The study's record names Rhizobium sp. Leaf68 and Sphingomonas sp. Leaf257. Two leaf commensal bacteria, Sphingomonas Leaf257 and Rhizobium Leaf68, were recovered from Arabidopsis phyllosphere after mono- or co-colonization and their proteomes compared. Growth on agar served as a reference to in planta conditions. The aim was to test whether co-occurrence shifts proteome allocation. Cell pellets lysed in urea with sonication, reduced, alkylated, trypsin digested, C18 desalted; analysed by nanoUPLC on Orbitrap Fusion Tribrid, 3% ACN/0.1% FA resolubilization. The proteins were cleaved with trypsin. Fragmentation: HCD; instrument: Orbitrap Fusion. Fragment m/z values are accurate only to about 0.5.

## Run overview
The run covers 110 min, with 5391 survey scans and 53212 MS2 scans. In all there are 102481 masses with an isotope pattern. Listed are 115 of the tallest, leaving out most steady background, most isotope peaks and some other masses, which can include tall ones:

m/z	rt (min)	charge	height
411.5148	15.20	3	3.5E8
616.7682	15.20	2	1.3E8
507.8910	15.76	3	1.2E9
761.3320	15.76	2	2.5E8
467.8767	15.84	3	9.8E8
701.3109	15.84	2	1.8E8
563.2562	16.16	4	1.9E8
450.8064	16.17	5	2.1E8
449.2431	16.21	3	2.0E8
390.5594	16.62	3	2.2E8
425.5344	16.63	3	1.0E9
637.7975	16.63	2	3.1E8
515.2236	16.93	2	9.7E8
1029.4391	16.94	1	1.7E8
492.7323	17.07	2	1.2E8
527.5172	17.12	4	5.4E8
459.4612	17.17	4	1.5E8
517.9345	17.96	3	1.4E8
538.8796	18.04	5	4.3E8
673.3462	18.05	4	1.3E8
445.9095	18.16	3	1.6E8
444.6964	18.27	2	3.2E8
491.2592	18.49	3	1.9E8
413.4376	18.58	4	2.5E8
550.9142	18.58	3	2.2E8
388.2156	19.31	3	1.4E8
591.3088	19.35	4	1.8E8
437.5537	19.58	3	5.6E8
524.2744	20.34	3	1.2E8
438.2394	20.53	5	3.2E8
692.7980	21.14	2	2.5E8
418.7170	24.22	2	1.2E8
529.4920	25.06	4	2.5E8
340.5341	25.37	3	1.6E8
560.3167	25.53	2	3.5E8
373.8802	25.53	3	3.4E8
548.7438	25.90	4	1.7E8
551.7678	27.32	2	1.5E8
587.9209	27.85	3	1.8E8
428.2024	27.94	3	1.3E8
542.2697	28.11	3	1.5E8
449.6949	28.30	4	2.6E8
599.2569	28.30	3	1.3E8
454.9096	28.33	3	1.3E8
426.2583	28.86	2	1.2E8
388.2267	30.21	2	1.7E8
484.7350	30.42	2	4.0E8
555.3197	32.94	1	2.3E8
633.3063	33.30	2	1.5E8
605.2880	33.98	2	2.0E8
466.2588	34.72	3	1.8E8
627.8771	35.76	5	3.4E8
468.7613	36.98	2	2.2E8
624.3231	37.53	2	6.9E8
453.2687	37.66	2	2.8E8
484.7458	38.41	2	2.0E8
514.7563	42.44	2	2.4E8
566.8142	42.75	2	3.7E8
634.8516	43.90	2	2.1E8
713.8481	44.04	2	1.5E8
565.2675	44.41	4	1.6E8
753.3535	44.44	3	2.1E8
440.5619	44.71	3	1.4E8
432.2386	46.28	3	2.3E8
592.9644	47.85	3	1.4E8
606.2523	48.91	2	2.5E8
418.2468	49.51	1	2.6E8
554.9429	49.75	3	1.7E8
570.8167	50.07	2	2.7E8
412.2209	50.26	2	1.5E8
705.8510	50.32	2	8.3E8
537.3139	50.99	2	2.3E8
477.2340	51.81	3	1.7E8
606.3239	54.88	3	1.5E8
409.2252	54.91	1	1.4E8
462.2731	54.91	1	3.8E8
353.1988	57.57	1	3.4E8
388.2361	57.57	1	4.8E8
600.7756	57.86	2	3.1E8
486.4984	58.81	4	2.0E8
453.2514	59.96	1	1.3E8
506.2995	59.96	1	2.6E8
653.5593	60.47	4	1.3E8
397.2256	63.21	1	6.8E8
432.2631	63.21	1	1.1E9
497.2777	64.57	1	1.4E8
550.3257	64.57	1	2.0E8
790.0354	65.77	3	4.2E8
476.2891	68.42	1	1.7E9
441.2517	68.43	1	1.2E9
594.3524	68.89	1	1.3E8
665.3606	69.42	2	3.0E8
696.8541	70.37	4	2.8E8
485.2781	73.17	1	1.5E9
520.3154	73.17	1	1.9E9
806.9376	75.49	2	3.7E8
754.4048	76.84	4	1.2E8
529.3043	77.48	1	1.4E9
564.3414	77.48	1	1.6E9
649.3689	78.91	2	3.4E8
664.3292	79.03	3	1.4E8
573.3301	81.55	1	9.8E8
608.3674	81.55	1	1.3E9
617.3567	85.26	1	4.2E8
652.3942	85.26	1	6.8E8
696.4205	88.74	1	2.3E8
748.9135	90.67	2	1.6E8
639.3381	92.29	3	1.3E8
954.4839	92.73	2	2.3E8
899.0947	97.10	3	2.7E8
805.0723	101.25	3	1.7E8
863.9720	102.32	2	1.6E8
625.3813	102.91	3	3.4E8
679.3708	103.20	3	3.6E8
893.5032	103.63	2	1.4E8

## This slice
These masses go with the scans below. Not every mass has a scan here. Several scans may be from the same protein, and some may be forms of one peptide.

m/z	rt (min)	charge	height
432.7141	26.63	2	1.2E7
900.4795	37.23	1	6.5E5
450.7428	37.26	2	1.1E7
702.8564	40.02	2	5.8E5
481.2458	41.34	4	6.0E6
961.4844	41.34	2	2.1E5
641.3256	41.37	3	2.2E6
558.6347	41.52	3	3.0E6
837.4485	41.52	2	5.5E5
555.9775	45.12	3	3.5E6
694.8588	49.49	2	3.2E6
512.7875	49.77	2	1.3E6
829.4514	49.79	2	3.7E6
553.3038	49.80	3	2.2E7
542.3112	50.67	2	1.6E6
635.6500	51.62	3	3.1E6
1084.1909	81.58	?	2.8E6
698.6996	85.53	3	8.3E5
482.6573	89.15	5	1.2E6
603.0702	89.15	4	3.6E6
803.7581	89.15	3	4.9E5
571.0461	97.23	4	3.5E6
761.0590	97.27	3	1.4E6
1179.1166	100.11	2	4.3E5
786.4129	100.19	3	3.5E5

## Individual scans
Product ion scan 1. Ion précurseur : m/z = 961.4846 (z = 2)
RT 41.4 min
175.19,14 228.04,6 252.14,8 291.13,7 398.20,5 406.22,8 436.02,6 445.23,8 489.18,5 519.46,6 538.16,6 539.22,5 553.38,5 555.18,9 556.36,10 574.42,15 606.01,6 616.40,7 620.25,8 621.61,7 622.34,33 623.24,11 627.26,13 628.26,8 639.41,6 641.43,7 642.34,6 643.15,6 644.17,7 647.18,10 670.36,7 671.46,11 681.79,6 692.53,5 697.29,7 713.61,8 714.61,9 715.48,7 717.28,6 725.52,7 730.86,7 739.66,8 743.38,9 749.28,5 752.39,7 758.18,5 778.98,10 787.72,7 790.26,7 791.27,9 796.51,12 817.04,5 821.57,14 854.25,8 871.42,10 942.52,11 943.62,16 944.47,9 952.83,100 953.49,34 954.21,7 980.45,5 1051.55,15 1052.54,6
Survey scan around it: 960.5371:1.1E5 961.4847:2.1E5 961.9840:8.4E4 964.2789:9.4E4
Identified fragments:
175.19  y1
445.23  y4
574.42  y5
980.45  y8
1051.55  y9
796.51  y14²⁺
644.17  b6
743.38  b7
871.42  b8
942.52  b9
671.46  y6-H2O
555.18  b5-H2O
627.26  b6-NH3
725.52  b7-H2O
616.40  a6
556.36  y5-H2O or b5-NH3
952.83  parent-H2O²⁺
Candidate: QSDLEAVKAQYDEAAKR [0.99]
Protein: DNA-directed RNA polymerase subunit beta (rpoB, A0ABU5LLR7, Sphingomonas sanguinis)

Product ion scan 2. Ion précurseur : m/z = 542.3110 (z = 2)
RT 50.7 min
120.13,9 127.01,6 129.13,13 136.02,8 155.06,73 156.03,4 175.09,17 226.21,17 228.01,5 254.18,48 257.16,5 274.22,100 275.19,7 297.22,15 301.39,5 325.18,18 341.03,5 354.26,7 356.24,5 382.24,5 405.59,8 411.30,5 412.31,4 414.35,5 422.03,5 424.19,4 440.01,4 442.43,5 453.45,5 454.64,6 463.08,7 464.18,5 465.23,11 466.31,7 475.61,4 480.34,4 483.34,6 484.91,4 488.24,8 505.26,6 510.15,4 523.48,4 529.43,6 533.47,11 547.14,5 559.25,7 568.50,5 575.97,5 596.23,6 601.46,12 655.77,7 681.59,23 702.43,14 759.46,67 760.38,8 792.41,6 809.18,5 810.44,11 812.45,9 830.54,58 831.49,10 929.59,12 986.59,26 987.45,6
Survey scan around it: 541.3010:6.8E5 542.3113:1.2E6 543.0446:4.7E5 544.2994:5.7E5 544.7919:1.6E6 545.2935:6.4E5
Identified fragments:
175.09  y1
274.22  y2
488.24  y4
601.46  y5
702.43  y6
759.46  y7
830.54  y8
929.59  y9
986.59  y10
155.06  b2
254.18  b3
325.18  b4
382.24  b5
483.34  b6
596.23  b7
810.44  b9
257.16  y2-NH3
812.45  y8-H2O
465.23  b6-H2O
792.41  b9-H2O
127.01  a2
226.21  a3
297.22  a4
354.26  a5
533.47  parent-H2O²⁺
760.38  y7 M+1
831.49  y8 M+1
987.45  y10 M+1
Candidate: PGVAGTIVDVR [0.99]
Protein: DNA-directed RNA polymerase subunit beta (rpoB, A0ABU5LLR7, Sphingomonas sanguinis)

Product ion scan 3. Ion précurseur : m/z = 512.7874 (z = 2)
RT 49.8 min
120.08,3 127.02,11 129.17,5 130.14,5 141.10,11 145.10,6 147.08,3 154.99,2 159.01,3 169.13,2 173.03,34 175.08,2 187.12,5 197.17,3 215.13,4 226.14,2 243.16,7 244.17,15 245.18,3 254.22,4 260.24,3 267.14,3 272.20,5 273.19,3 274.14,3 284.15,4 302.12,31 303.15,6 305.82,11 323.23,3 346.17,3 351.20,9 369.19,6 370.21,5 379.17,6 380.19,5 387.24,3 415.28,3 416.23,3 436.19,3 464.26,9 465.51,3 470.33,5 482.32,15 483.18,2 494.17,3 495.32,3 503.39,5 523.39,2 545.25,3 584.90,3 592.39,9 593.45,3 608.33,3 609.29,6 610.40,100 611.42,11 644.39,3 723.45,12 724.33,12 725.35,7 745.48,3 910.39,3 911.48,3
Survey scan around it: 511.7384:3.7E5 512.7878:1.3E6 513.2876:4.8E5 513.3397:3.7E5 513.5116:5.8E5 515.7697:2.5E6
Identified fragments:
147.08  y1
260.24  y2
610.40  y6
305.82  y6²⁺
723.45  y7
173.03  b2
302.12  b3
415.28  b4
609.29  b6
129.17  y1-H2O
130.14  y1-NH3
243.16  y2-NH3
592.39  y6-H2O
154.99  b2-H2O
284.15  b3-H2O
494.17  b5-H2O
145.10  a2
387.24  a4
611.42  y6 M+1
Candidate: GDELPPGVLK [0.99]
Protein: DNA-directed RNA polymerase subunit beta (rpoB, A0ABU5LLR7, Sphingomonas sanguinis)

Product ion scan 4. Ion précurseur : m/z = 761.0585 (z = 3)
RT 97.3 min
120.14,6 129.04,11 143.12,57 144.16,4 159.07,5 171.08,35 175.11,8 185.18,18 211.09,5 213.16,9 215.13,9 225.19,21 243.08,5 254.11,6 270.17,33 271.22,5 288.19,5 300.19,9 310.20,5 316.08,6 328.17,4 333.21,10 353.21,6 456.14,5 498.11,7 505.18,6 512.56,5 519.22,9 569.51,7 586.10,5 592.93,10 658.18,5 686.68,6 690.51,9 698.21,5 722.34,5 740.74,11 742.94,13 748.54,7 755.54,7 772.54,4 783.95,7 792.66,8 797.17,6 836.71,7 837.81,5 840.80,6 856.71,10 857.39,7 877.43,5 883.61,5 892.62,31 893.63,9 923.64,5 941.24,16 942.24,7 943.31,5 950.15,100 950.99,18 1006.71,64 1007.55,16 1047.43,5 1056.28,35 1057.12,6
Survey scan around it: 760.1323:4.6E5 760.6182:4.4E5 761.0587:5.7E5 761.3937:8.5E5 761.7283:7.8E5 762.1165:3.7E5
Identified fragments:
333.21  y2
519.22  y3
742.94  y11²⁺
856.71  y13²⁺
892.62  y14²⁺
950.15  y15²⁺
1006.71  y16²⁺
1056.28  y17²⁺
171.08  b2
270.17  b3
129.04  y1-H2O
316.08  y2-NH3
143.12  a2
159.07  Imm-W
Candidate: GIVIDAEVLESVDRHEWWK [0.99]
Protein: DNA-directed RNA polymerase subunit beta (rpoB, A0ABU5LLR7, Sphingomonas sanguinis)

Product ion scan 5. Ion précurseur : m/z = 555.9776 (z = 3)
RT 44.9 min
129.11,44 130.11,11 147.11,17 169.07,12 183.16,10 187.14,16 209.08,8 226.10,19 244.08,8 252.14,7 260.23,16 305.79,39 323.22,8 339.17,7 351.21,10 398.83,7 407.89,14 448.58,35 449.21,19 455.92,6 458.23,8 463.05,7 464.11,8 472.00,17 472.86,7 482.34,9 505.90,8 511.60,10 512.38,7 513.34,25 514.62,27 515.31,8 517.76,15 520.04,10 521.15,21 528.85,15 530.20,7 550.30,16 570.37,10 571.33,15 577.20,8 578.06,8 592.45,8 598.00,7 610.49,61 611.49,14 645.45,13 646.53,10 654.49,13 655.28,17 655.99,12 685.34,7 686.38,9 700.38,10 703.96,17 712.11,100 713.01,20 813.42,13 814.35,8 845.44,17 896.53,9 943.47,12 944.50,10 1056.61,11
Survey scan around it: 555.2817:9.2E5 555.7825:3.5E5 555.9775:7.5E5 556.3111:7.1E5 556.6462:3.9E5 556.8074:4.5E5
Compared with scan 3, the neutral mass is about 641.35 Da heavier. The peaks in common include scan 3's y1, y2, y6 and y6²⁺. Shifted by that mass: scan 3's b3 to 943.47 (b8 here), b4 to 1056.61 (b9 here).
Identified fragments:
147.11  y1
260.23  y2
513.34  y5
610.49  y6
305.79  y6²⁺
655.28  y12²⁺
712.11  y13²⁺
517.76  y14³⁺
244.08  b2
407.89  b7²⁺
943.47  b8
1056.61  b9
528.85  b9²⁺
577.20  b10²⁺
654.49  b12²⁺
703.96  b13²⁺
129.11  y1-H2O
592.45  y6-H2O
226.10  b2-H2O
339.17  b3-H2O
398.83  b7-H2O²⁺
645.45  b12-H2O²⁺
458.23  a4
550.30  parent-H2O³⁺
611.49  y6 M+1
Candidate: DKLERGDELPPGVLK [0.99]
Protein: DNA-directed RNA polymerase subunit beta (rpoB, A0ABU5LLR7, Sphingomonas sanguinis)

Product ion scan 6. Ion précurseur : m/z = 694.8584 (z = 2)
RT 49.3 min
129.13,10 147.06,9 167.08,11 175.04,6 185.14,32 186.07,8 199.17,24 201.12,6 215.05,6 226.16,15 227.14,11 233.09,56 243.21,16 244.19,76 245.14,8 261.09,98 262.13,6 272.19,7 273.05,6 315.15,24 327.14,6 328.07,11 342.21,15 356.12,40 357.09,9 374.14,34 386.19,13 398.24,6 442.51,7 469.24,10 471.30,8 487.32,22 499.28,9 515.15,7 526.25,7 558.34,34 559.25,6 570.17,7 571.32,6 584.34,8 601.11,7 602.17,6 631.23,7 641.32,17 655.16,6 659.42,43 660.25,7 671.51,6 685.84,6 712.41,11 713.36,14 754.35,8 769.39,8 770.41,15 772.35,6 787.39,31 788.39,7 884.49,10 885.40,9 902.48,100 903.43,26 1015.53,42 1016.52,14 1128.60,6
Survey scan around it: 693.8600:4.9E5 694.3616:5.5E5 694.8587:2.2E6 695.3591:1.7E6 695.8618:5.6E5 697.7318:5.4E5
Identified fragments:
147.06  y1
244.19  y2
315.15  y3
386.19  y4
558.34  y6
659.42  y7
787.39  y8
902.48  y9
1015.53  y10
261.09  b2
374.14  b3
129.13  y1-H2O
226.16  y2-H2O
641.32  y7-H2O
769.39  y8-H2O
770.41  y8-NH3
499.28  y10-H2O²⁺
243.21  b2-H2O
356.12  b3-H2O
584.34  b5-H2O
712.41  b6-H2O
713.36  b6-NH3
233.09  a2
469.24  b4-H2O or y5-H2O
487.32  y5 or b4
884.49  y9-H2O or b8-H2O
685.84  parent-H2O²⁺
357.09  b3-H2O M+1
559.25  y6 M+1
660.25  y7 M+1
788.39  y8 M+1
903.43  y9 M+1
1016.52  y10 M+1
Candidate: EMLLDQTATAAPK [0.99]
Protein: DNA-directed RNA polymerase subunit beta (rpoB, A0ABU5LLR7, Sphingomonas sanguinis)

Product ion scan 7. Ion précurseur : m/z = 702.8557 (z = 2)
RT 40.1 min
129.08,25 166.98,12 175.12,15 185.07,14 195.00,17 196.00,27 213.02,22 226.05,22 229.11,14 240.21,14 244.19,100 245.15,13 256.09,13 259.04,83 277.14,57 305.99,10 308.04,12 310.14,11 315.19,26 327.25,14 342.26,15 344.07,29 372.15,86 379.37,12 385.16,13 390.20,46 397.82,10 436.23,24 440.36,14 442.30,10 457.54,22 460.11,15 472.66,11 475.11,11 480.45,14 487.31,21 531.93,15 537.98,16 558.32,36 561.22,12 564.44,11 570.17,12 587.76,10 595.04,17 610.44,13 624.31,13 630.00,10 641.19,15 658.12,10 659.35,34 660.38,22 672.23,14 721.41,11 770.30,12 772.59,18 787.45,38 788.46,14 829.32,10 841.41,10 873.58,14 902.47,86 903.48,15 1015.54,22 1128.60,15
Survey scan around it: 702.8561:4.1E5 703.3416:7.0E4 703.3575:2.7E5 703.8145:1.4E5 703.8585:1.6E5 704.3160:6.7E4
Compared with scan 6, the neutral mass is about 15.99 Da heavier. The peaks in common include scan 6's y2, y3, y6, y7, y8, y9 and y10. Moved by the same mass: that scan's b2 to 277.14, b3 to 390.20.
Identified fragments:
244.19  y2
315.19  y3
487.31  y5
558.32  y6
659.35  y7
787.45  y8
902.47  y9
1015.54  y10
1128.60  y11
277.14  b2
390.20  b3
129.08  y1-H2O
259.04  b2-H2O
372.15  b3-H2O
829.32  b7-H2O
788.46  y8 M+1
903.48  y9 M+1
Candidate: EM(ox)LLDQTATAAPK [0.99]
Protein: DNA-directed RNA polymerase subunit beta (rpoB, A0ABU5LLR7, Sphingomonas sanguinis)

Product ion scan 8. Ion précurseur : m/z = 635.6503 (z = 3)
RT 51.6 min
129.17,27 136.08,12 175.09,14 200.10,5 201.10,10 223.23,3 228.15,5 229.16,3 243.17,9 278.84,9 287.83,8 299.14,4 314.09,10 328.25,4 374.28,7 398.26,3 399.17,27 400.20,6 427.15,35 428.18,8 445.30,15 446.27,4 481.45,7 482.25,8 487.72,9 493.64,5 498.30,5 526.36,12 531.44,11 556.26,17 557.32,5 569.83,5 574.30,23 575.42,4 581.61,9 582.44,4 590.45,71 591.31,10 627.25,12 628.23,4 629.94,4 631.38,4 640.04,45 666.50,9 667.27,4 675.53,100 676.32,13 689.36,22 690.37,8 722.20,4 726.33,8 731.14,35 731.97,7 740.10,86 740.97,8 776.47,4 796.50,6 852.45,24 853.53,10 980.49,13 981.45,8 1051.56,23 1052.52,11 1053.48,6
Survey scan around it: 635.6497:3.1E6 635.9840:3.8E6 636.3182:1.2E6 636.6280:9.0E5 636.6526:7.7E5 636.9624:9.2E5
Relative to scan 1, this peptide measures about 17.03 Da lighter. Shared peaks include that scan's y1, y4, y5, y8, y9 and y14²⁺. Moved by the same mass: that scan's b6 to 627.25, b7 to 726.33.
Identified fragments:
175.09  y1
374.28  y3
445.30  y4
223.23  y4²⁺
574.30  y5
287.83  y5²⁺
689.36  y6
852.45  y7
980.49  y8
1051.56  y9
526.36  y9²⁺
590.45  y10²⁺
640.04  y11²⁺
675.53  y12²⁺
740.10  y13²⁺
796.50  y14²⁺
531.44  y14³⁺
314.09  b3
427.15  b4
556.26  b5
627.25  b6
726.33  b7
731.14  b13²⁺
399.17  a4
666.50  b12²⁺ or y12-H2O²⁺
136.08  Imm-Y
428.18  b4 M+1
446.27  y4 M+1
575.42  y5 M+1
628.23  b6 M+1
690.37  y6 M+1
853.53  y7 M+1
981.45  y8 M+1
1052.52  y9 M+1
Candidate: (pyro)-QSDLEAVKAQYDEAAKR [0.99]
Protein: DNA-directed RNA polymerase subunit beta (rpoB, A0ABU5LLR7, Sphingomonas sanguinis)

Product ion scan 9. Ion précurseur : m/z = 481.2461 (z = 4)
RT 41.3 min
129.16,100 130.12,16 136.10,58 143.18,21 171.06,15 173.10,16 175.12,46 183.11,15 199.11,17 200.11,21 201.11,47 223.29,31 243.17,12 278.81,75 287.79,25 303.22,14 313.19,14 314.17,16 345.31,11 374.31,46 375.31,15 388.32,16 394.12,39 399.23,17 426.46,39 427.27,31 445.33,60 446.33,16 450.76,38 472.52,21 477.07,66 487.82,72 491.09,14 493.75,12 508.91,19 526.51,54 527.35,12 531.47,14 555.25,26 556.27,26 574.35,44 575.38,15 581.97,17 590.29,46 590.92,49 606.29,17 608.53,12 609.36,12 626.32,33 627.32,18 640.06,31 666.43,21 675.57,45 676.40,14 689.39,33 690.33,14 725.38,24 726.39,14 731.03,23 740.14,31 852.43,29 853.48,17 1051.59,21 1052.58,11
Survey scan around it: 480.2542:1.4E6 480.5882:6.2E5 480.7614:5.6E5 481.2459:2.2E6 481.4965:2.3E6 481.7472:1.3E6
The same neutral mass as scan 1, at another charge and at about the same time. The peaks in common include scan 1's y1, y4, y5 and y9.
Identified fragments:
175.12  y1
303.22  y2
374.31  y3
445.33  y4
223.29  y4²⁺
574.35  y5
287.79  y5²⁺
689.39  y6
852.43  y7
491.09  y8²⁺
1051.59  y9
526.51  y9²⁺
590.29  y10²⁺
394.12  y10³⁺
640.06  y11²⁺
675.57  y12²⁺
450.76  y12³⁺
740.14  y13²⁺
493.75  y13³⁺
531.47  y14³⁺
199.11  b2-NH3
313.19  b3-H2O
555.25  b5-H2O
626.32  b6-H2O
725.38  b7-H2O
608.53  b11-H2O²⁺
345.31  y6²⁺ or y9-H2O³⁺
477.07  parent-H2O⁴⁺
136.10  Imm-Y
375.31  y3 M+1
446.33  y4 M+1
575.38  y5 M+1
690.33  y6 M+1
Candidate: QSDLEAVKAQYDEAAKR [0.99]
Protein: DNA-directed RNA polymerase subunit beta (rpoB, A0ABU5LLR7, Sphingomonas sanguinis)

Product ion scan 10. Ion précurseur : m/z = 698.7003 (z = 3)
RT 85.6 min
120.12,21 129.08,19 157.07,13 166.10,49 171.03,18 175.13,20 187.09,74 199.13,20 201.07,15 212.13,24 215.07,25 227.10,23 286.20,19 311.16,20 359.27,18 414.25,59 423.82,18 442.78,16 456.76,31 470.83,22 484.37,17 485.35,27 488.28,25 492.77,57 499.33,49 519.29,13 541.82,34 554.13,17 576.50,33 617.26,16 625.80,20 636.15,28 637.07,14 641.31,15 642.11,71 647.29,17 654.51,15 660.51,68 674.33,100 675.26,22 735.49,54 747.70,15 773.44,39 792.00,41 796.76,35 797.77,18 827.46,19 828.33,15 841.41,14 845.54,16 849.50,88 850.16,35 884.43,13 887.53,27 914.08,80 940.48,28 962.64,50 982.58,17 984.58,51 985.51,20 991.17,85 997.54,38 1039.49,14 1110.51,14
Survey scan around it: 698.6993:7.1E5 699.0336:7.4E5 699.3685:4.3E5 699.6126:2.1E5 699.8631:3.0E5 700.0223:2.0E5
Identified fragments:
175.13  y1
359.27  y3
488.28  y4
617.26  y5
674.33  y6
773.44  y7
887.53  y8
984.58  y9
492.77  y9²⁺
735.49  y13²⁺
792.00  y14²⁺
849.50  y15²⁺
914.08  y16²⁺
962.64  y17²⁺
642.11  y17³⁺
991.17  y18²⁺
171.03  b2
997.54  b9
499.33  b9²⁺
1110.51  b10
157.07  y1-H2O
675.26  y6 M+1
985.51  y9 M+1
Candidate: LGPEDITRDIPNVGEEALR [0.99]
Protein: DNA-directed RNA polymerase subunit beta (rpoB, A0ABU5LLR7, Sphingomonas sanguinis)

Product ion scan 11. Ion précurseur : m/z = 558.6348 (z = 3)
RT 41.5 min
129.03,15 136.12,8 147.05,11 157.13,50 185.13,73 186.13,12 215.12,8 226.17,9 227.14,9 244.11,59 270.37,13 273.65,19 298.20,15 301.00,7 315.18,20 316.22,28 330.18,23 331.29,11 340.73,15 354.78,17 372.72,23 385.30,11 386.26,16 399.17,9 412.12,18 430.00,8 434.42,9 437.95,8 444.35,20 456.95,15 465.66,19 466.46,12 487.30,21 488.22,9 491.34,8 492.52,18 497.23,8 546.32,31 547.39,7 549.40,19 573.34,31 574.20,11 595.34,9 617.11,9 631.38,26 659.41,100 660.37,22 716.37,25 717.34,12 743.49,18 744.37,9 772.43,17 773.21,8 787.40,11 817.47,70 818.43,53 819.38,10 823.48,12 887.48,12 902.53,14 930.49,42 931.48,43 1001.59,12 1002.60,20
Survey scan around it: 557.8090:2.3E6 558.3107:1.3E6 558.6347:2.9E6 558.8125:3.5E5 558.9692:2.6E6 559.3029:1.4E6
Compared with scan 7, this peptide measures about 269.19 Da heavier. Shared peaks include scan 7's y2, y3, y5, y8 and y9. Moved by the same mass: scan 7's b2 to 546.32 (b4 here).
Identified fragments:
147.05  y1
244.11  y2
315.18  y3
386.26  y4
487.30  y5
787.40  y8
902.53  y9
399.17  b3
546.32  b4
273.65  b4²⁺
772.43  b6
887.48  b7
444.35  b7²⁺
226.17  y2-H2O
298.20  y3-NH3
631.38  a5
330.18  y7²⁺ or b5²⁺
659.41  y7 or b5
488.22  y5 M+1
547.39  b4 M+1
Candidate: LREM(ox)LLDQTATAAPK [0.99]
Protein: DNA-directed RNA polymerase subunit beta (rpoB, A0ABU5LLR7, Sphingomonas sanguinis)

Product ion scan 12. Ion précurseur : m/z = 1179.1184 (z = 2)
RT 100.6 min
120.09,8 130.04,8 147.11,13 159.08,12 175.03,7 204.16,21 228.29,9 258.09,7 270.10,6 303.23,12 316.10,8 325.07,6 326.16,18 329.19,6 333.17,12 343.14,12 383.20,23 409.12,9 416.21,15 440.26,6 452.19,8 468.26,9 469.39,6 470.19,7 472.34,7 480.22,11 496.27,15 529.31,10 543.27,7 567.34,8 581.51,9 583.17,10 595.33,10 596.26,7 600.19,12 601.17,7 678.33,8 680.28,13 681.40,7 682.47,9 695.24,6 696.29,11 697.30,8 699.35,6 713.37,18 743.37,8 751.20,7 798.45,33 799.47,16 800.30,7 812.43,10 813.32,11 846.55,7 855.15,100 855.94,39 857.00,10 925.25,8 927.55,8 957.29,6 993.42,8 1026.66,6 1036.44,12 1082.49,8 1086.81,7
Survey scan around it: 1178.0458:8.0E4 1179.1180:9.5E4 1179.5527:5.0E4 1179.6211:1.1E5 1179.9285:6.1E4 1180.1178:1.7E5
Identified fragments:
147.11  y1
204.16  y2
303.23  y3
416.21  y4
529.31  y5
798.45  y8
927.55  y9
1026.66  y10
343.14  b3
472.34  b4
543.27  b5
600.19  b6
713.37  b7
812.43  b8
130.04  y1-NH3
325.07  b3-H2O
326.16  b3-NH3
583.17  b6-NH3
695.24  b7-H2O
696.29  b7-NH3
799.47  y8 M+1
Candidate: NLDEAGIVYVGAEVEPGDILVGK [0.99]
Protein: DNA-directed RNA polymerase subunit beta (rpoB, A0ABU5LLR7, Sphingomonas sanguinis)

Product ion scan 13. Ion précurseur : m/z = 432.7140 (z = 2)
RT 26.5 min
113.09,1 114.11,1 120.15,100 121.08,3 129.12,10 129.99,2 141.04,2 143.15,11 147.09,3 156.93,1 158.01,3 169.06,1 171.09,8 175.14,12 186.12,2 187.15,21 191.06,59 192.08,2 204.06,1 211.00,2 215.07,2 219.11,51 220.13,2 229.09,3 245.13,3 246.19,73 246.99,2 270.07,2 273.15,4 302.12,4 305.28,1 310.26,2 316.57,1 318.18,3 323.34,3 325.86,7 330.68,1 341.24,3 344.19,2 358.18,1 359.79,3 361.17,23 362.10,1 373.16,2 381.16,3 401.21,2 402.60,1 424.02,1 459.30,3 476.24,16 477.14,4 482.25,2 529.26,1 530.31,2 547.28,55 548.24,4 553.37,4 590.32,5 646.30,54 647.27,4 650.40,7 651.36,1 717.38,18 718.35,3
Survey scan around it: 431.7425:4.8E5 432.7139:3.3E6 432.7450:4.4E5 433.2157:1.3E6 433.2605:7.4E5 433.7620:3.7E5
Identified fragments:
175.14  y1
246.19  y2
361.17  y3
476.24  y4
547.28  y5
646.30  y6
717.38  y7
219.11  b2
318.18  b3
229.09  y2-NH3
459.30  y4-NH3
191.06  a2
362.10  y3 M+1
477.14  y4 M+1
548.24  y5 M+1
647.27  y6 M+1
718.35  y7 M+1
Candidate: FAVADDAR [0.99]
Protein: DNA-directed RNA polymerase subunit beta (rpoB, A0ABU5LLR7, Sphingomonas sanguinis)

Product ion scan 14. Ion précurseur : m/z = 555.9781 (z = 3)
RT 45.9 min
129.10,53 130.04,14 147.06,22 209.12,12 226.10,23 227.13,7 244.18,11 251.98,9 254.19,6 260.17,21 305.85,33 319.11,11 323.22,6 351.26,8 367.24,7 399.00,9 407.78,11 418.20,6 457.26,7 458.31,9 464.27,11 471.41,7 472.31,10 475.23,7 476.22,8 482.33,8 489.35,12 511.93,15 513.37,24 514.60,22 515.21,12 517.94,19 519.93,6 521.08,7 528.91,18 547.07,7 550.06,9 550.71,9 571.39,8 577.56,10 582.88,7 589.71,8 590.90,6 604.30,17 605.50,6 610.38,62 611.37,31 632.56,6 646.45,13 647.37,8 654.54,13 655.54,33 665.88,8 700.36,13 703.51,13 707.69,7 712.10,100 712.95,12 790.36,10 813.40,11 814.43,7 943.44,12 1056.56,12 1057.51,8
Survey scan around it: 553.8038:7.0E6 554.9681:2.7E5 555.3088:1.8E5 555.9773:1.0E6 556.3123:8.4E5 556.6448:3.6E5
The same precursor as scan 5. Shared peaks include that scan's y1, y2, y5, y6, y6²⁺, y12²⁺, y13²⁺ and y14³⁺.
Identified fragments:
147.06  y1
260.17  y2
513.37  y5
610.38  y6
305.85  y6²⁺
655.54  y12²⁺
712.10  y13²⁺
517.94  y14³⁺
244.18  b2
814.43  b7
407.78  b7²⁺
943.44  b8
472.31  b8²⁺
1056.56  b9
528.91  b9²⁺
577.56  b10²⁺
654.54  b12²⁺
129.10  y1-H2O
226.10  b2-H2O
519.93  b9-H2O²⁺
550.06  parent-H2O³⁺
611.37  y6 M+1
1057.51  b9 M+1
Candidate: DKLERGDELPPGVLK [0.99]
Protein: DNA-directed RNA polymerase subunit beta (rpoB, A0ABU5LLR7, Sphingomonas sanguinis)

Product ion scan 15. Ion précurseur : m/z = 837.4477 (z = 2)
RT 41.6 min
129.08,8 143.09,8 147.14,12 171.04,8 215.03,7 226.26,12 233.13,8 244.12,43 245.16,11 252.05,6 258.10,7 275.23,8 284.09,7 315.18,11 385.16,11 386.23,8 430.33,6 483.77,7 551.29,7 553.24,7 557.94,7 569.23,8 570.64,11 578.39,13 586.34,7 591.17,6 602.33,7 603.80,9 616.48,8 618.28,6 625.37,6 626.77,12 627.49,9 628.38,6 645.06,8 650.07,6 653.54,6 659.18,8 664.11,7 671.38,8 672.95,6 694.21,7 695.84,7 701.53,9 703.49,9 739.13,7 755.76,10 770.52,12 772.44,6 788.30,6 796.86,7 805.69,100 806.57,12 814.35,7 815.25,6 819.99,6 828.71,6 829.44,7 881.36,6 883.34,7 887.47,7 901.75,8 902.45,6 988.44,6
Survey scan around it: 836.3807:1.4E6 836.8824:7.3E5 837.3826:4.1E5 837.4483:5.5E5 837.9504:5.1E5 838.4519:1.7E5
The same neutral mass as scan 11, in a different charge state and at about the same time. The peaks in common include that scan's b6, b7, y1, y2, y3 and y9.
Identified fragments:
147.14  y1
244.12  y2
315.18  y3
902.45  y9
772.44  b6
887.47  b7
129.08  y1-H2O
226.26  y2-H2O
385.16  y8-H2O²⁺
252.05  b2-H2O
Candidate: LREM(ox)LLDQTATAAPK [0.99]
Protein: DNA-directed RNA polymerase subunit beta (rpoB, A0ABU5LLR7, Sphingomonas sanguinis)

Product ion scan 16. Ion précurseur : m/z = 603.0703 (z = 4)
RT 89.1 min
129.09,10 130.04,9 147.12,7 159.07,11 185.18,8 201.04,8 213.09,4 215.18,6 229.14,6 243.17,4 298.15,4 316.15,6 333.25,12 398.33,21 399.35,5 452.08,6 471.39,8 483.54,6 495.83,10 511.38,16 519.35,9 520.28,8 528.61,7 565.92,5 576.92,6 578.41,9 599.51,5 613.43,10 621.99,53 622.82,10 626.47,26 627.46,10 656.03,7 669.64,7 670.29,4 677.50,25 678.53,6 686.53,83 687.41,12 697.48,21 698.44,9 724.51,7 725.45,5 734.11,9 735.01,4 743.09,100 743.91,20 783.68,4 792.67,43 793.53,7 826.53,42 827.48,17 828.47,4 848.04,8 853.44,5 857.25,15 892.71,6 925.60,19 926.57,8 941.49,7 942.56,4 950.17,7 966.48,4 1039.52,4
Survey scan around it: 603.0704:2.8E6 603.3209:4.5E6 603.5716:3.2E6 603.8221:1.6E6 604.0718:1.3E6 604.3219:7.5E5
Against scan 4, this peptide measures about 128.10 Da heavier. Recurring here: scan 4's y2, y3, y11²⁺, y14²⁺ and y15²⁺. Shifted by that mass: scan 4's b3 to 398.33 (b4 here).
Identified fragments:
147.12  y1
333.25  y2
519.35  y3
941.49  y6
471.39  y6²⁺
578.41  y8²⁺
621.99  y9²⁺
686.53  y10²⁺
743.09  y11²⁺
495.83  y11³⁺
792.67  y12²⁺
857.25  y13²⁺
892.71  y14²⁺
950.17  y15²⁺
398.33  b4
511.38  b5
626.47  b6
697.48  b7
826.53  b8
925.60  b9
129.09  y1-H2O
734.11  y11-H2O²⁺
677.50  b13²⁺ or y10-H2O²⁺
159.07  Imm-W
399.35  b4 M+1
627.46  b6 M+1
698.44  b7 M+1
827.48  b8 M+1
926.57  b9 M+1
942.56  y6 M+1
Candidate: KGIVIDAEVLESVDRHEWWK [0.99]
Protein: DNA-directed RNA polymerase subunit beta (rpoB, A0ABU5LLR7, Sphingomonas sanguinis)

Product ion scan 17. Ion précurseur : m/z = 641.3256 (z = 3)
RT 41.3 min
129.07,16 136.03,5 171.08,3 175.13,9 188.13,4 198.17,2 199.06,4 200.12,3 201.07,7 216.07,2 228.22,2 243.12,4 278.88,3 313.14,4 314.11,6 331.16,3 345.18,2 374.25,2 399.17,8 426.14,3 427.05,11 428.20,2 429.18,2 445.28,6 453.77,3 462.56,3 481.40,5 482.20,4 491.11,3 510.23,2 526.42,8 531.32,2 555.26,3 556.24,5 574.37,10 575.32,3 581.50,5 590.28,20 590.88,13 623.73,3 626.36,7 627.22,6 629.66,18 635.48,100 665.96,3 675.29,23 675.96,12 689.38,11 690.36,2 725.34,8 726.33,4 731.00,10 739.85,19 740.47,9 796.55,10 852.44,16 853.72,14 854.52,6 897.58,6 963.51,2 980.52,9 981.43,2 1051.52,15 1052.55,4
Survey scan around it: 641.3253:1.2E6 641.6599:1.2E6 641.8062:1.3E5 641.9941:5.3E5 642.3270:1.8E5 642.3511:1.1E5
Same neutral mass as scan 1, at another charge and at about the same time. The peaks in common include that scan's y1, y4, y5, y8, y9 and y14²⁺.
Identified fragments:
175.13  y1
374.25  y3
445.28  y4
574.37  y5
689.38  y6
852.44  y7
980.52  y8
1051.52  y9
526.42  y9²⁺
590.28  y10²⁺
796.55  y14²⁺
853.72  y15²⁺
897.58  y16²⁺
216.07  b2
331.16  b3
963.51  y8-NH3
198.17  b2-H2O
199.06  b2-NH3
313.14  b3-H2O
314.11  b3-NH3
555.26  b5-H2O
626.36  b6-H2O
725.34  b7-H2O
188.13  a2
675.29  y12²⁺ or b12²⁺
635.48  parent-H2O³⁺
136.03  Imm-Y
575.32  y5 M+1
690.36  y6 M+1
981.43  y8 M+1
Candidate: QSDLEAVKAQYDEAAKR [0.99]
Protein: DNA-directed RNA polymerase subunit beta (rpoB, A0ABU5LLR7, Sphingomonas sanguinis)

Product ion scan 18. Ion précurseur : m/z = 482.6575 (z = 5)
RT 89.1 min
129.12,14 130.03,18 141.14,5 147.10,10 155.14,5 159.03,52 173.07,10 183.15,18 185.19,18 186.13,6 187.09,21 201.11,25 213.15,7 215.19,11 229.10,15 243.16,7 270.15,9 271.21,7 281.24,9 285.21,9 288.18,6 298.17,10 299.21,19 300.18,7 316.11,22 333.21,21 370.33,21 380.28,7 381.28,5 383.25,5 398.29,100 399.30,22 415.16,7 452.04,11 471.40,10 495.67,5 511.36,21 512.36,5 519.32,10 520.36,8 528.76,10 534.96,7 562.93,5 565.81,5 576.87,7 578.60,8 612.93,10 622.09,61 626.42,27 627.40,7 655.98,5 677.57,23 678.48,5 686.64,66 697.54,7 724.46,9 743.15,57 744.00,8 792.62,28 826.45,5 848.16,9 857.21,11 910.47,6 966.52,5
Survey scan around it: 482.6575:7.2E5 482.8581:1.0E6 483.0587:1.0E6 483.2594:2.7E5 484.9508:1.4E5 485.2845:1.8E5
Same neutral mass as scan 16, in a different charge state and at about the same time. Recurring here: that scan's y2, y3, y6²⁺, y9²⁺, y10²⁺, y11²⁺, y12²⁺ and y13²⁺.
Identified fragments:
147.10  y1
333.21  y2
519.32  y3
471.40  y6²⁺
622.09  y9²⁺
686.64  y10²⁺
743.15  y11²⁺
792.62  y12²⁺
857.21  y13²⁺
299.21  b3
398.29  b4
511.36  b5
626.42  b6
697.54  b7
826.45  b8
129.12  y1-H2O
281.24  b3-H2O
380.28  b4-H2O
370.33  a4
528.76  y7²⁺ or y12³⁺
677.57  b13²⁺ or y10-H2O²⁺
159.03  Imm-W
399.30  b4 M+1
512.36  b5 M+1
627.40  b6 M+1
Candidate: KGIVIDAEVLESVDRHEWWK [0.99]
Protein: DNA-directed RNA polymerase subunit beta (rpoB, A0ABU5LLR7, Sphingomonas sanguinis)

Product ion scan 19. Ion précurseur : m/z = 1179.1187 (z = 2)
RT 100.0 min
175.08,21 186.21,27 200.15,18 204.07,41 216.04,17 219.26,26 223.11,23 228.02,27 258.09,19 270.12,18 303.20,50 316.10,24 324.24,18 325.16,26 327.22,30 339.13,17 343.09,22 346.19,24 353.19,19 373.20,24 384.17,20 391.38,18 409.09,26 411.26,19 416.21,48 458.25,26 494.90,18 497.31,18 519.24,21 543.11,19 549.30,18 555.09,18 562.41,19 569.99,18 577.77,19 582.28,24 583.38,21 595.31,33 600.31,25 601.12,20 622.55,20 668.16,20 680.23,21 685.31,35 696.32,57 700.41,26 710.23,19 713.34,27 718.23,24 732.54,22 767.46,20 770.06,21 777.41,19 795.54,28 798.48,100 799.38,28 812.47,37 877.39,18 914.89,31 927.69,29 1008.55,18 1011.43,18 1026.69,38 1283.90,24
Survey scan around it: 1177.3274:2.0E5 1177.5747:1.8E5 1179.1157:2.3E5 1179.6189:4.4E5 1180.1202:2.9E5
Same precursor as scan 12. The peaks in common include that scan's b7, b8, y2, y3, y4, y8, y9 and y10.
Identified fragments:
204.07  y2
303.20  y3
416.21  y4
798.48  y8
927.69  y9
1026.69  y10
1283.90  y13
228.02  b2
343.09  b3
543.11  b5
600.31  b6
713.34  b7
812.47  b8
186.21  y2-H2O
325.16  b3-H2O
582.28  b6-H2O
696.32  b7-NH3
795.54  b8-NH3
200.15  a2
685.31  a7
799.38  y8 M+1
Candidate: NLDEAGIVYVGAEVEPGDILVGK [0.99]
Protein: DNA-directed RNA polymerase subunit beta (rpoB, A0ABU5LLR7, Sphingomonas sanguinis)

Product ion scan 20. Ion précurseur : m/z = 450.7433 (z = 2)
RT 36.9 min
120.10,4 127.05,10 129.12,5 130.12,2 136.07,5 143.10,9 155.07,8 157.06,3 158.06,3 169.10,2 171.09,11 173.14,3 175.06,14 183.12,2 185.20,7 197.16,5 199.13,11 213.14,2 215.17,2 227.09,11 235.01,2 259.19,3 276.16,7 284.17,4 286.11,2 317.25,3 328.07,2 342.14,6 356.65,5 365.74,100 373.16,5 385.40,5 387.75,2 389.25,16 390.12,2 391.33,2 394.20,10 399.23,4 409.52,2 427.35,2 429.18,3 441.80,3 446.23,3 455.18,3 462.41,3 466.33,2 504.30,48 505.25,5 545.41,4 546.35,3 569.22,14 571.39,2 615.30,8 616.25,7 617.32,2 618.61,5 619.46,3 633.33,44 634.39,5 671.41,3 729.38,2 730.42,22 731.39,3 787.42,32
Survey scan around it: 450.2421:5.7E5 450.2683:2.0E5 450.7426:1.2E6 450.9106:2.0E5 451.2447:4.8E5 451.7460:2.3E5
Relative to scan 10, the neutral mass is about 1193.61 Da lighter. Recurring here: scan 10's b2 and y1. Moved by the same mass, divided by the ion's charge: that scan's y17²⁺ to 365.74 (y6²⁺ here), y18²⁺ to 394.20 (y7²⁺ here).
Identified fragments:
175.06  y1
276.16  y2
389.25  y3
504.30  y4
633.33  y5
730.42  y6
365.74  y6²⁺
787.42  y7
394.20  y7²⁺
171.09  b2
259.19  y2-NH3
615.30  y5-H2O
143.10  a2
390.12  y3 M+1
505.25  y4 M+1
634.39  y5 M+1
731.39  y6 M+1
Candidate: LGPEDITR [0.99]
Protein: DNA-directed RNA polymerase subunit beta (rpoB, A0ABU5LLR7, Sphingomonas sanguinis)

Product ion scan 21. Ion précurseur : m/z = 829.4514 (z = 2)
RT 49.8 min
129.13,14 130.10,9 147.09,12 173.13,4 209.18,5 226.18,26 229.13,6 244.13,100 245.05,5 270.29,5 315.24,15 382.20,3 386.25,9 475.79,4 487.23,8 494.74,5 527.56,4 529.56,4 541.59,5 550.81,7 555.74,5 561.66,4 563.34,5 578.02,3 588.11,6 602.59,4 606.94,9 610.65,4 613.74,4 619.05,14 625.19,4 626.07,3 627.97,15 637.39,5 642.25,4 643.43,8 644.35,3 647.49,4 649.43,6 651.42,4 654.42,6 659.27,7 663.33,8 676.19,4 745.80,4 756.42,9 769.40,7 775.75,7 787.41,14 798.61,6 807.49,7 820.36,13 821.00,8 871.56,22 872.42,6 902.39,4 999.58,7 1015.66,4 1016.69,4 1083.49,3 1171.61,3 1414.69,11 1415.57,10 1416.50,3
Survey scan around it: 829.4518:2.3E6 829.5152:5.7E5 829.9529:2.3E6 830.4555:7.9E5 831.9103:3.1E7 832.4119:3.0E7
Relative to scan 15, this peptide measures about 15.99 Da lighter. Recurring here: scan 15's y1, y2, y3 and y9. Moved by the same mass: scan 15's b6 to 756.42, b7 to 871.56.
Identified fragments:
147.09  y1
244.13  y2
315.24  y3
386.25  y4
487.23  y5
659.27  y7
787.41  y8
902.39  y9
1015.66  y10
270.29  b2
643.43  b5
756.42  b6
871.56  b7
999.58  b8
1171.61  b10
1414.69  b13
129.13  y1-H2O
226.18  y2-H2O
642.25  y7-NH3
769.40  y8-H2O
382.20  b3-NH3
1083.49  b9-NH3
627.97  b11-H2O²⁺
820.36  parent-H2O²⁺
644.35  b5 M+1
872.42  b7 M+1
1415.57  b13 M+1
Candidate: LREMLLDQTATAAPK [0.99]
Protein: DNA-directed RNA polymerase subunit beta (rpoB, A0ABU5LLR7, Sphingomonas sanguinis)

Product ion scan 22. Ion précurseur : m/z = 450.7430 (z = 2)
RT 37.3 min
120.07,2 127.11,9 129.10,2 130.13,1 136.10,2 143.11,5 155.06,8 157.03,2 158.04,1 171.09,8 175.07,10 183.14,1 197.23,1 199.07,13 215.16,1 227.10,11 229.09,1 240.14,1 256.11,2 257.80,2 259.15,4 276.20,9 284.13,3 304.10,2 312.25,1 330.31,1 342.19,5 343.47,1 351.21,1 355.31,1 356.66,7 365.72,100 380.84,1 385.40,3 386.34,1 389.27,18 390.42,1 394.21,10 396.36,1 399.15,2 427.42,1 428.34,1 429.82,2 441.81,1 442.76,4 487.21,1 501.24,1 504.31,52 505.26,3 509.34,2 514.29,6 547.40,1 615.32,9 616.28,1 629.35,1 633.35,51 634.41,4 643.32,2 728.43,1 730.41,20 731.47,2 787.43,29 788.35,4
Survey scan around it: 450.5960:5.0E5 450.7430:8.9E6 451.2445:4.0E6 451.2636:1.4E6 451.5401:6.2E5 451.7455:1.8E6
Same precursor as scan 20 and at about the same time. Recurring here: that scan's y2, y3, y4, y5, y6, y6²⁺, y7 and y7²⁺.
Identified fragments:
175.07  y1
276.20  y2
389.27  y3
504.31  y4
633.35  y5
730.41  y6
365.72  y6²⁺
787.43  y7
394.21  y7²⁺
171.09  b2
259.15  y2-NH3
615.32  y5-H2O
385.40  y7-H2O²⁺
143.11  a2
390.42  y3 M+1
505.26  y4 M+1
634.41  y5 M+1
731.47  y6 M+1
788.35  y7 M+1
Candidate: LGPEDITR [0.99]
Protein: DNA-directed RNA polymerase subunit beta (rpoB, A0ABU5LLR7, Sphingomonas sanguinis)

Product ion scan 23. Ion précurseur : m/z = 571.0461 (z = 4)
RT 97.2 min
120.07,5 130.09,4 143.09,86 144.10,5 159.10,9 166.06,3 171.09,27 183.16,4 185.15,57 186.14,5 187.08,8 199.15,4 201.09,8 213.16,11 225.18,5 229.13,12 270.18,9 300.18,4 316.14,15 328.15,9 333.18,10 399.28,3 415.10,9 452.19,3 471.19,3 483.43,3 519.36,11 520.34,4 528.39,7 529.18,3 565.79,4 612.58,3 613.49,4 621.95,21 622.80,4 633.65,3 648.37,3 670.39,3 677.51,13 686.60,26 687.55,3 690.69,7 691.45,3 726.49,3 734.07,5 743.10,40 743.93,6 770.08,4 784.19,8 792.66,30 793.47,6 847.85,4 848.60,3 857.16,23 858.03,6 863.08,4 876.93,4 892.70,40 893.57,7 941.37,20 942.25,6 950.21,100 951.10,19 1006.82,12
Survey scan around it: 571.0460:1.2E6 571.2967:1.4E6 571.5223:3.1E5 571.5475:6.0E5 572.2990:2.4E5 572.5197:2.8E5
Same neutral mass as scan 4, in a different charge state and at about the same time. Shared peaks include that scan's b3, y2, y3, y11²⁺, y13²⁺, y14²⁺, y15²⁺ and y16²⁺.
Identified fragments:
333.18  y2
519.36  y3
648.37  y4
941.37  y6
471.19  y6²⁺
621.95  y9²⁺
415.10  y9³⁺
686.60  y10²⁺
743.10  y11²⁺
792.66  y12²⁺
857.16  y13²⁺
892.70  y14²⁺
950.21  y15²⁺
1006.82  y16²⁺
171.09  b2
270.18  b3
130.09  y1-NH3
316.14  y2-NH3
677.51  y10-H2O²⁺
143.09  a2
159.10  Imm-W
942.25  y6 M+1
Candidate: GIVIDAEVLESVDRHEWWK [0.99]
Protein: DNA-directed RNA polymerase subunit beta (rpoB, A0ABU5LLR7, Sphingomonas sanguinis)

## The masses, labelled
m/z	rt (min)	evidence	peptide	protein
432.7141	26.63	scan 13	FAVADDAR	rpoB
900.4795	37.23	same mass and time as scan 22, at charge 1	LGPEDITR	rpoB
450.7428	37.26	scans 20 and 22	LGPEDITR	rpoB
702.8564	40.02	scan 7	EM(ox)LLDQTATAAPK	rpoB
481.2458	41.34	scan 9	QSDLEAVKAQYDEAAKR	rpoB
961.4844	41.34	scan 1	QSDLEAVKAQYDEAAKR	rpoB
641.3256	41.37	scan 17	QSDLEAVKAQYDEAAKR	rpoB
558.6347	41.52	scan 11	LREM(ox)LLDQTATAAPK	rpoB
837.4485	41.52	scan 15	LREM(ox)LLDQTATAAPK	rpoB
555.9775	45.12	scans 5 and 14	DKLERGDELPPGVLK	rpoB
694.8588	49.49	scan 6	EMLLDQTATAAPK	rpoB
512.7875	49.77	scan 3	GDELPPGVLK	rpoB
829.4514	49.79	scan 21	LREMLLDQTATAAPK	rpoB
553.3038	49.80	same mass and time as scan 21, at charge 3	LREMLLDQTATAAPK	rpoB
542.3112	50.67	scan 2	PGVAGTIVDVR	rpoB
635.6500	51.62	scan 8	(pyro)-QSDLEAVKAQYDEAAKR	rpoB
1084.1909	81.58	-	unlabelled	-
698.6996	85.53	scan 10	LGPEDITRDIPNVGEEALR	rpoB
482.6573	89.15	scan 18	KGIVIDAEVLESVDRHEWWK	rpoB
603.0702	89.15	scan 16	KGIVIDAEVLESVDRHEWWK	rpoB
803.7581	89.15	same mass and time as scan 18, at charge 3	KGIVIDAEVLESVDRHEWWK	rpoB
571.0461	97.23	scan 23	GIVIDAEVLESVDRHEWWK	rpoB
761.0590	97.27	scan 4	GIVIDAEVLESVDRHEWWK	rpoB
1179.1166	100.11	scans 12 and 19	NLDEAGIVYVGAEVEPGDILVGK	rpoB
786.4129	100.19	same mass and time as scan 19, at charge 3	NLDEAGIVYVGAEVEPGDILVGK	rpoB

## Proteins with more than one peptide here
- Scans 1, 2, 3, 4, 5, 6, 7, 8, 9, 10, 11, 12, 13, 14, 15, 16, 17, 18, 19, 20, 21, 22 and 23: 12 peptides of DNA-directed RNA polymerase subunit beta (rpoB, A0ABU5LLR7, Sphingomonas sanguinis). These scans cover residues 863-904, 940-950, 993-1007, 1011-1055 and 1065-1079 of its 1392 residues.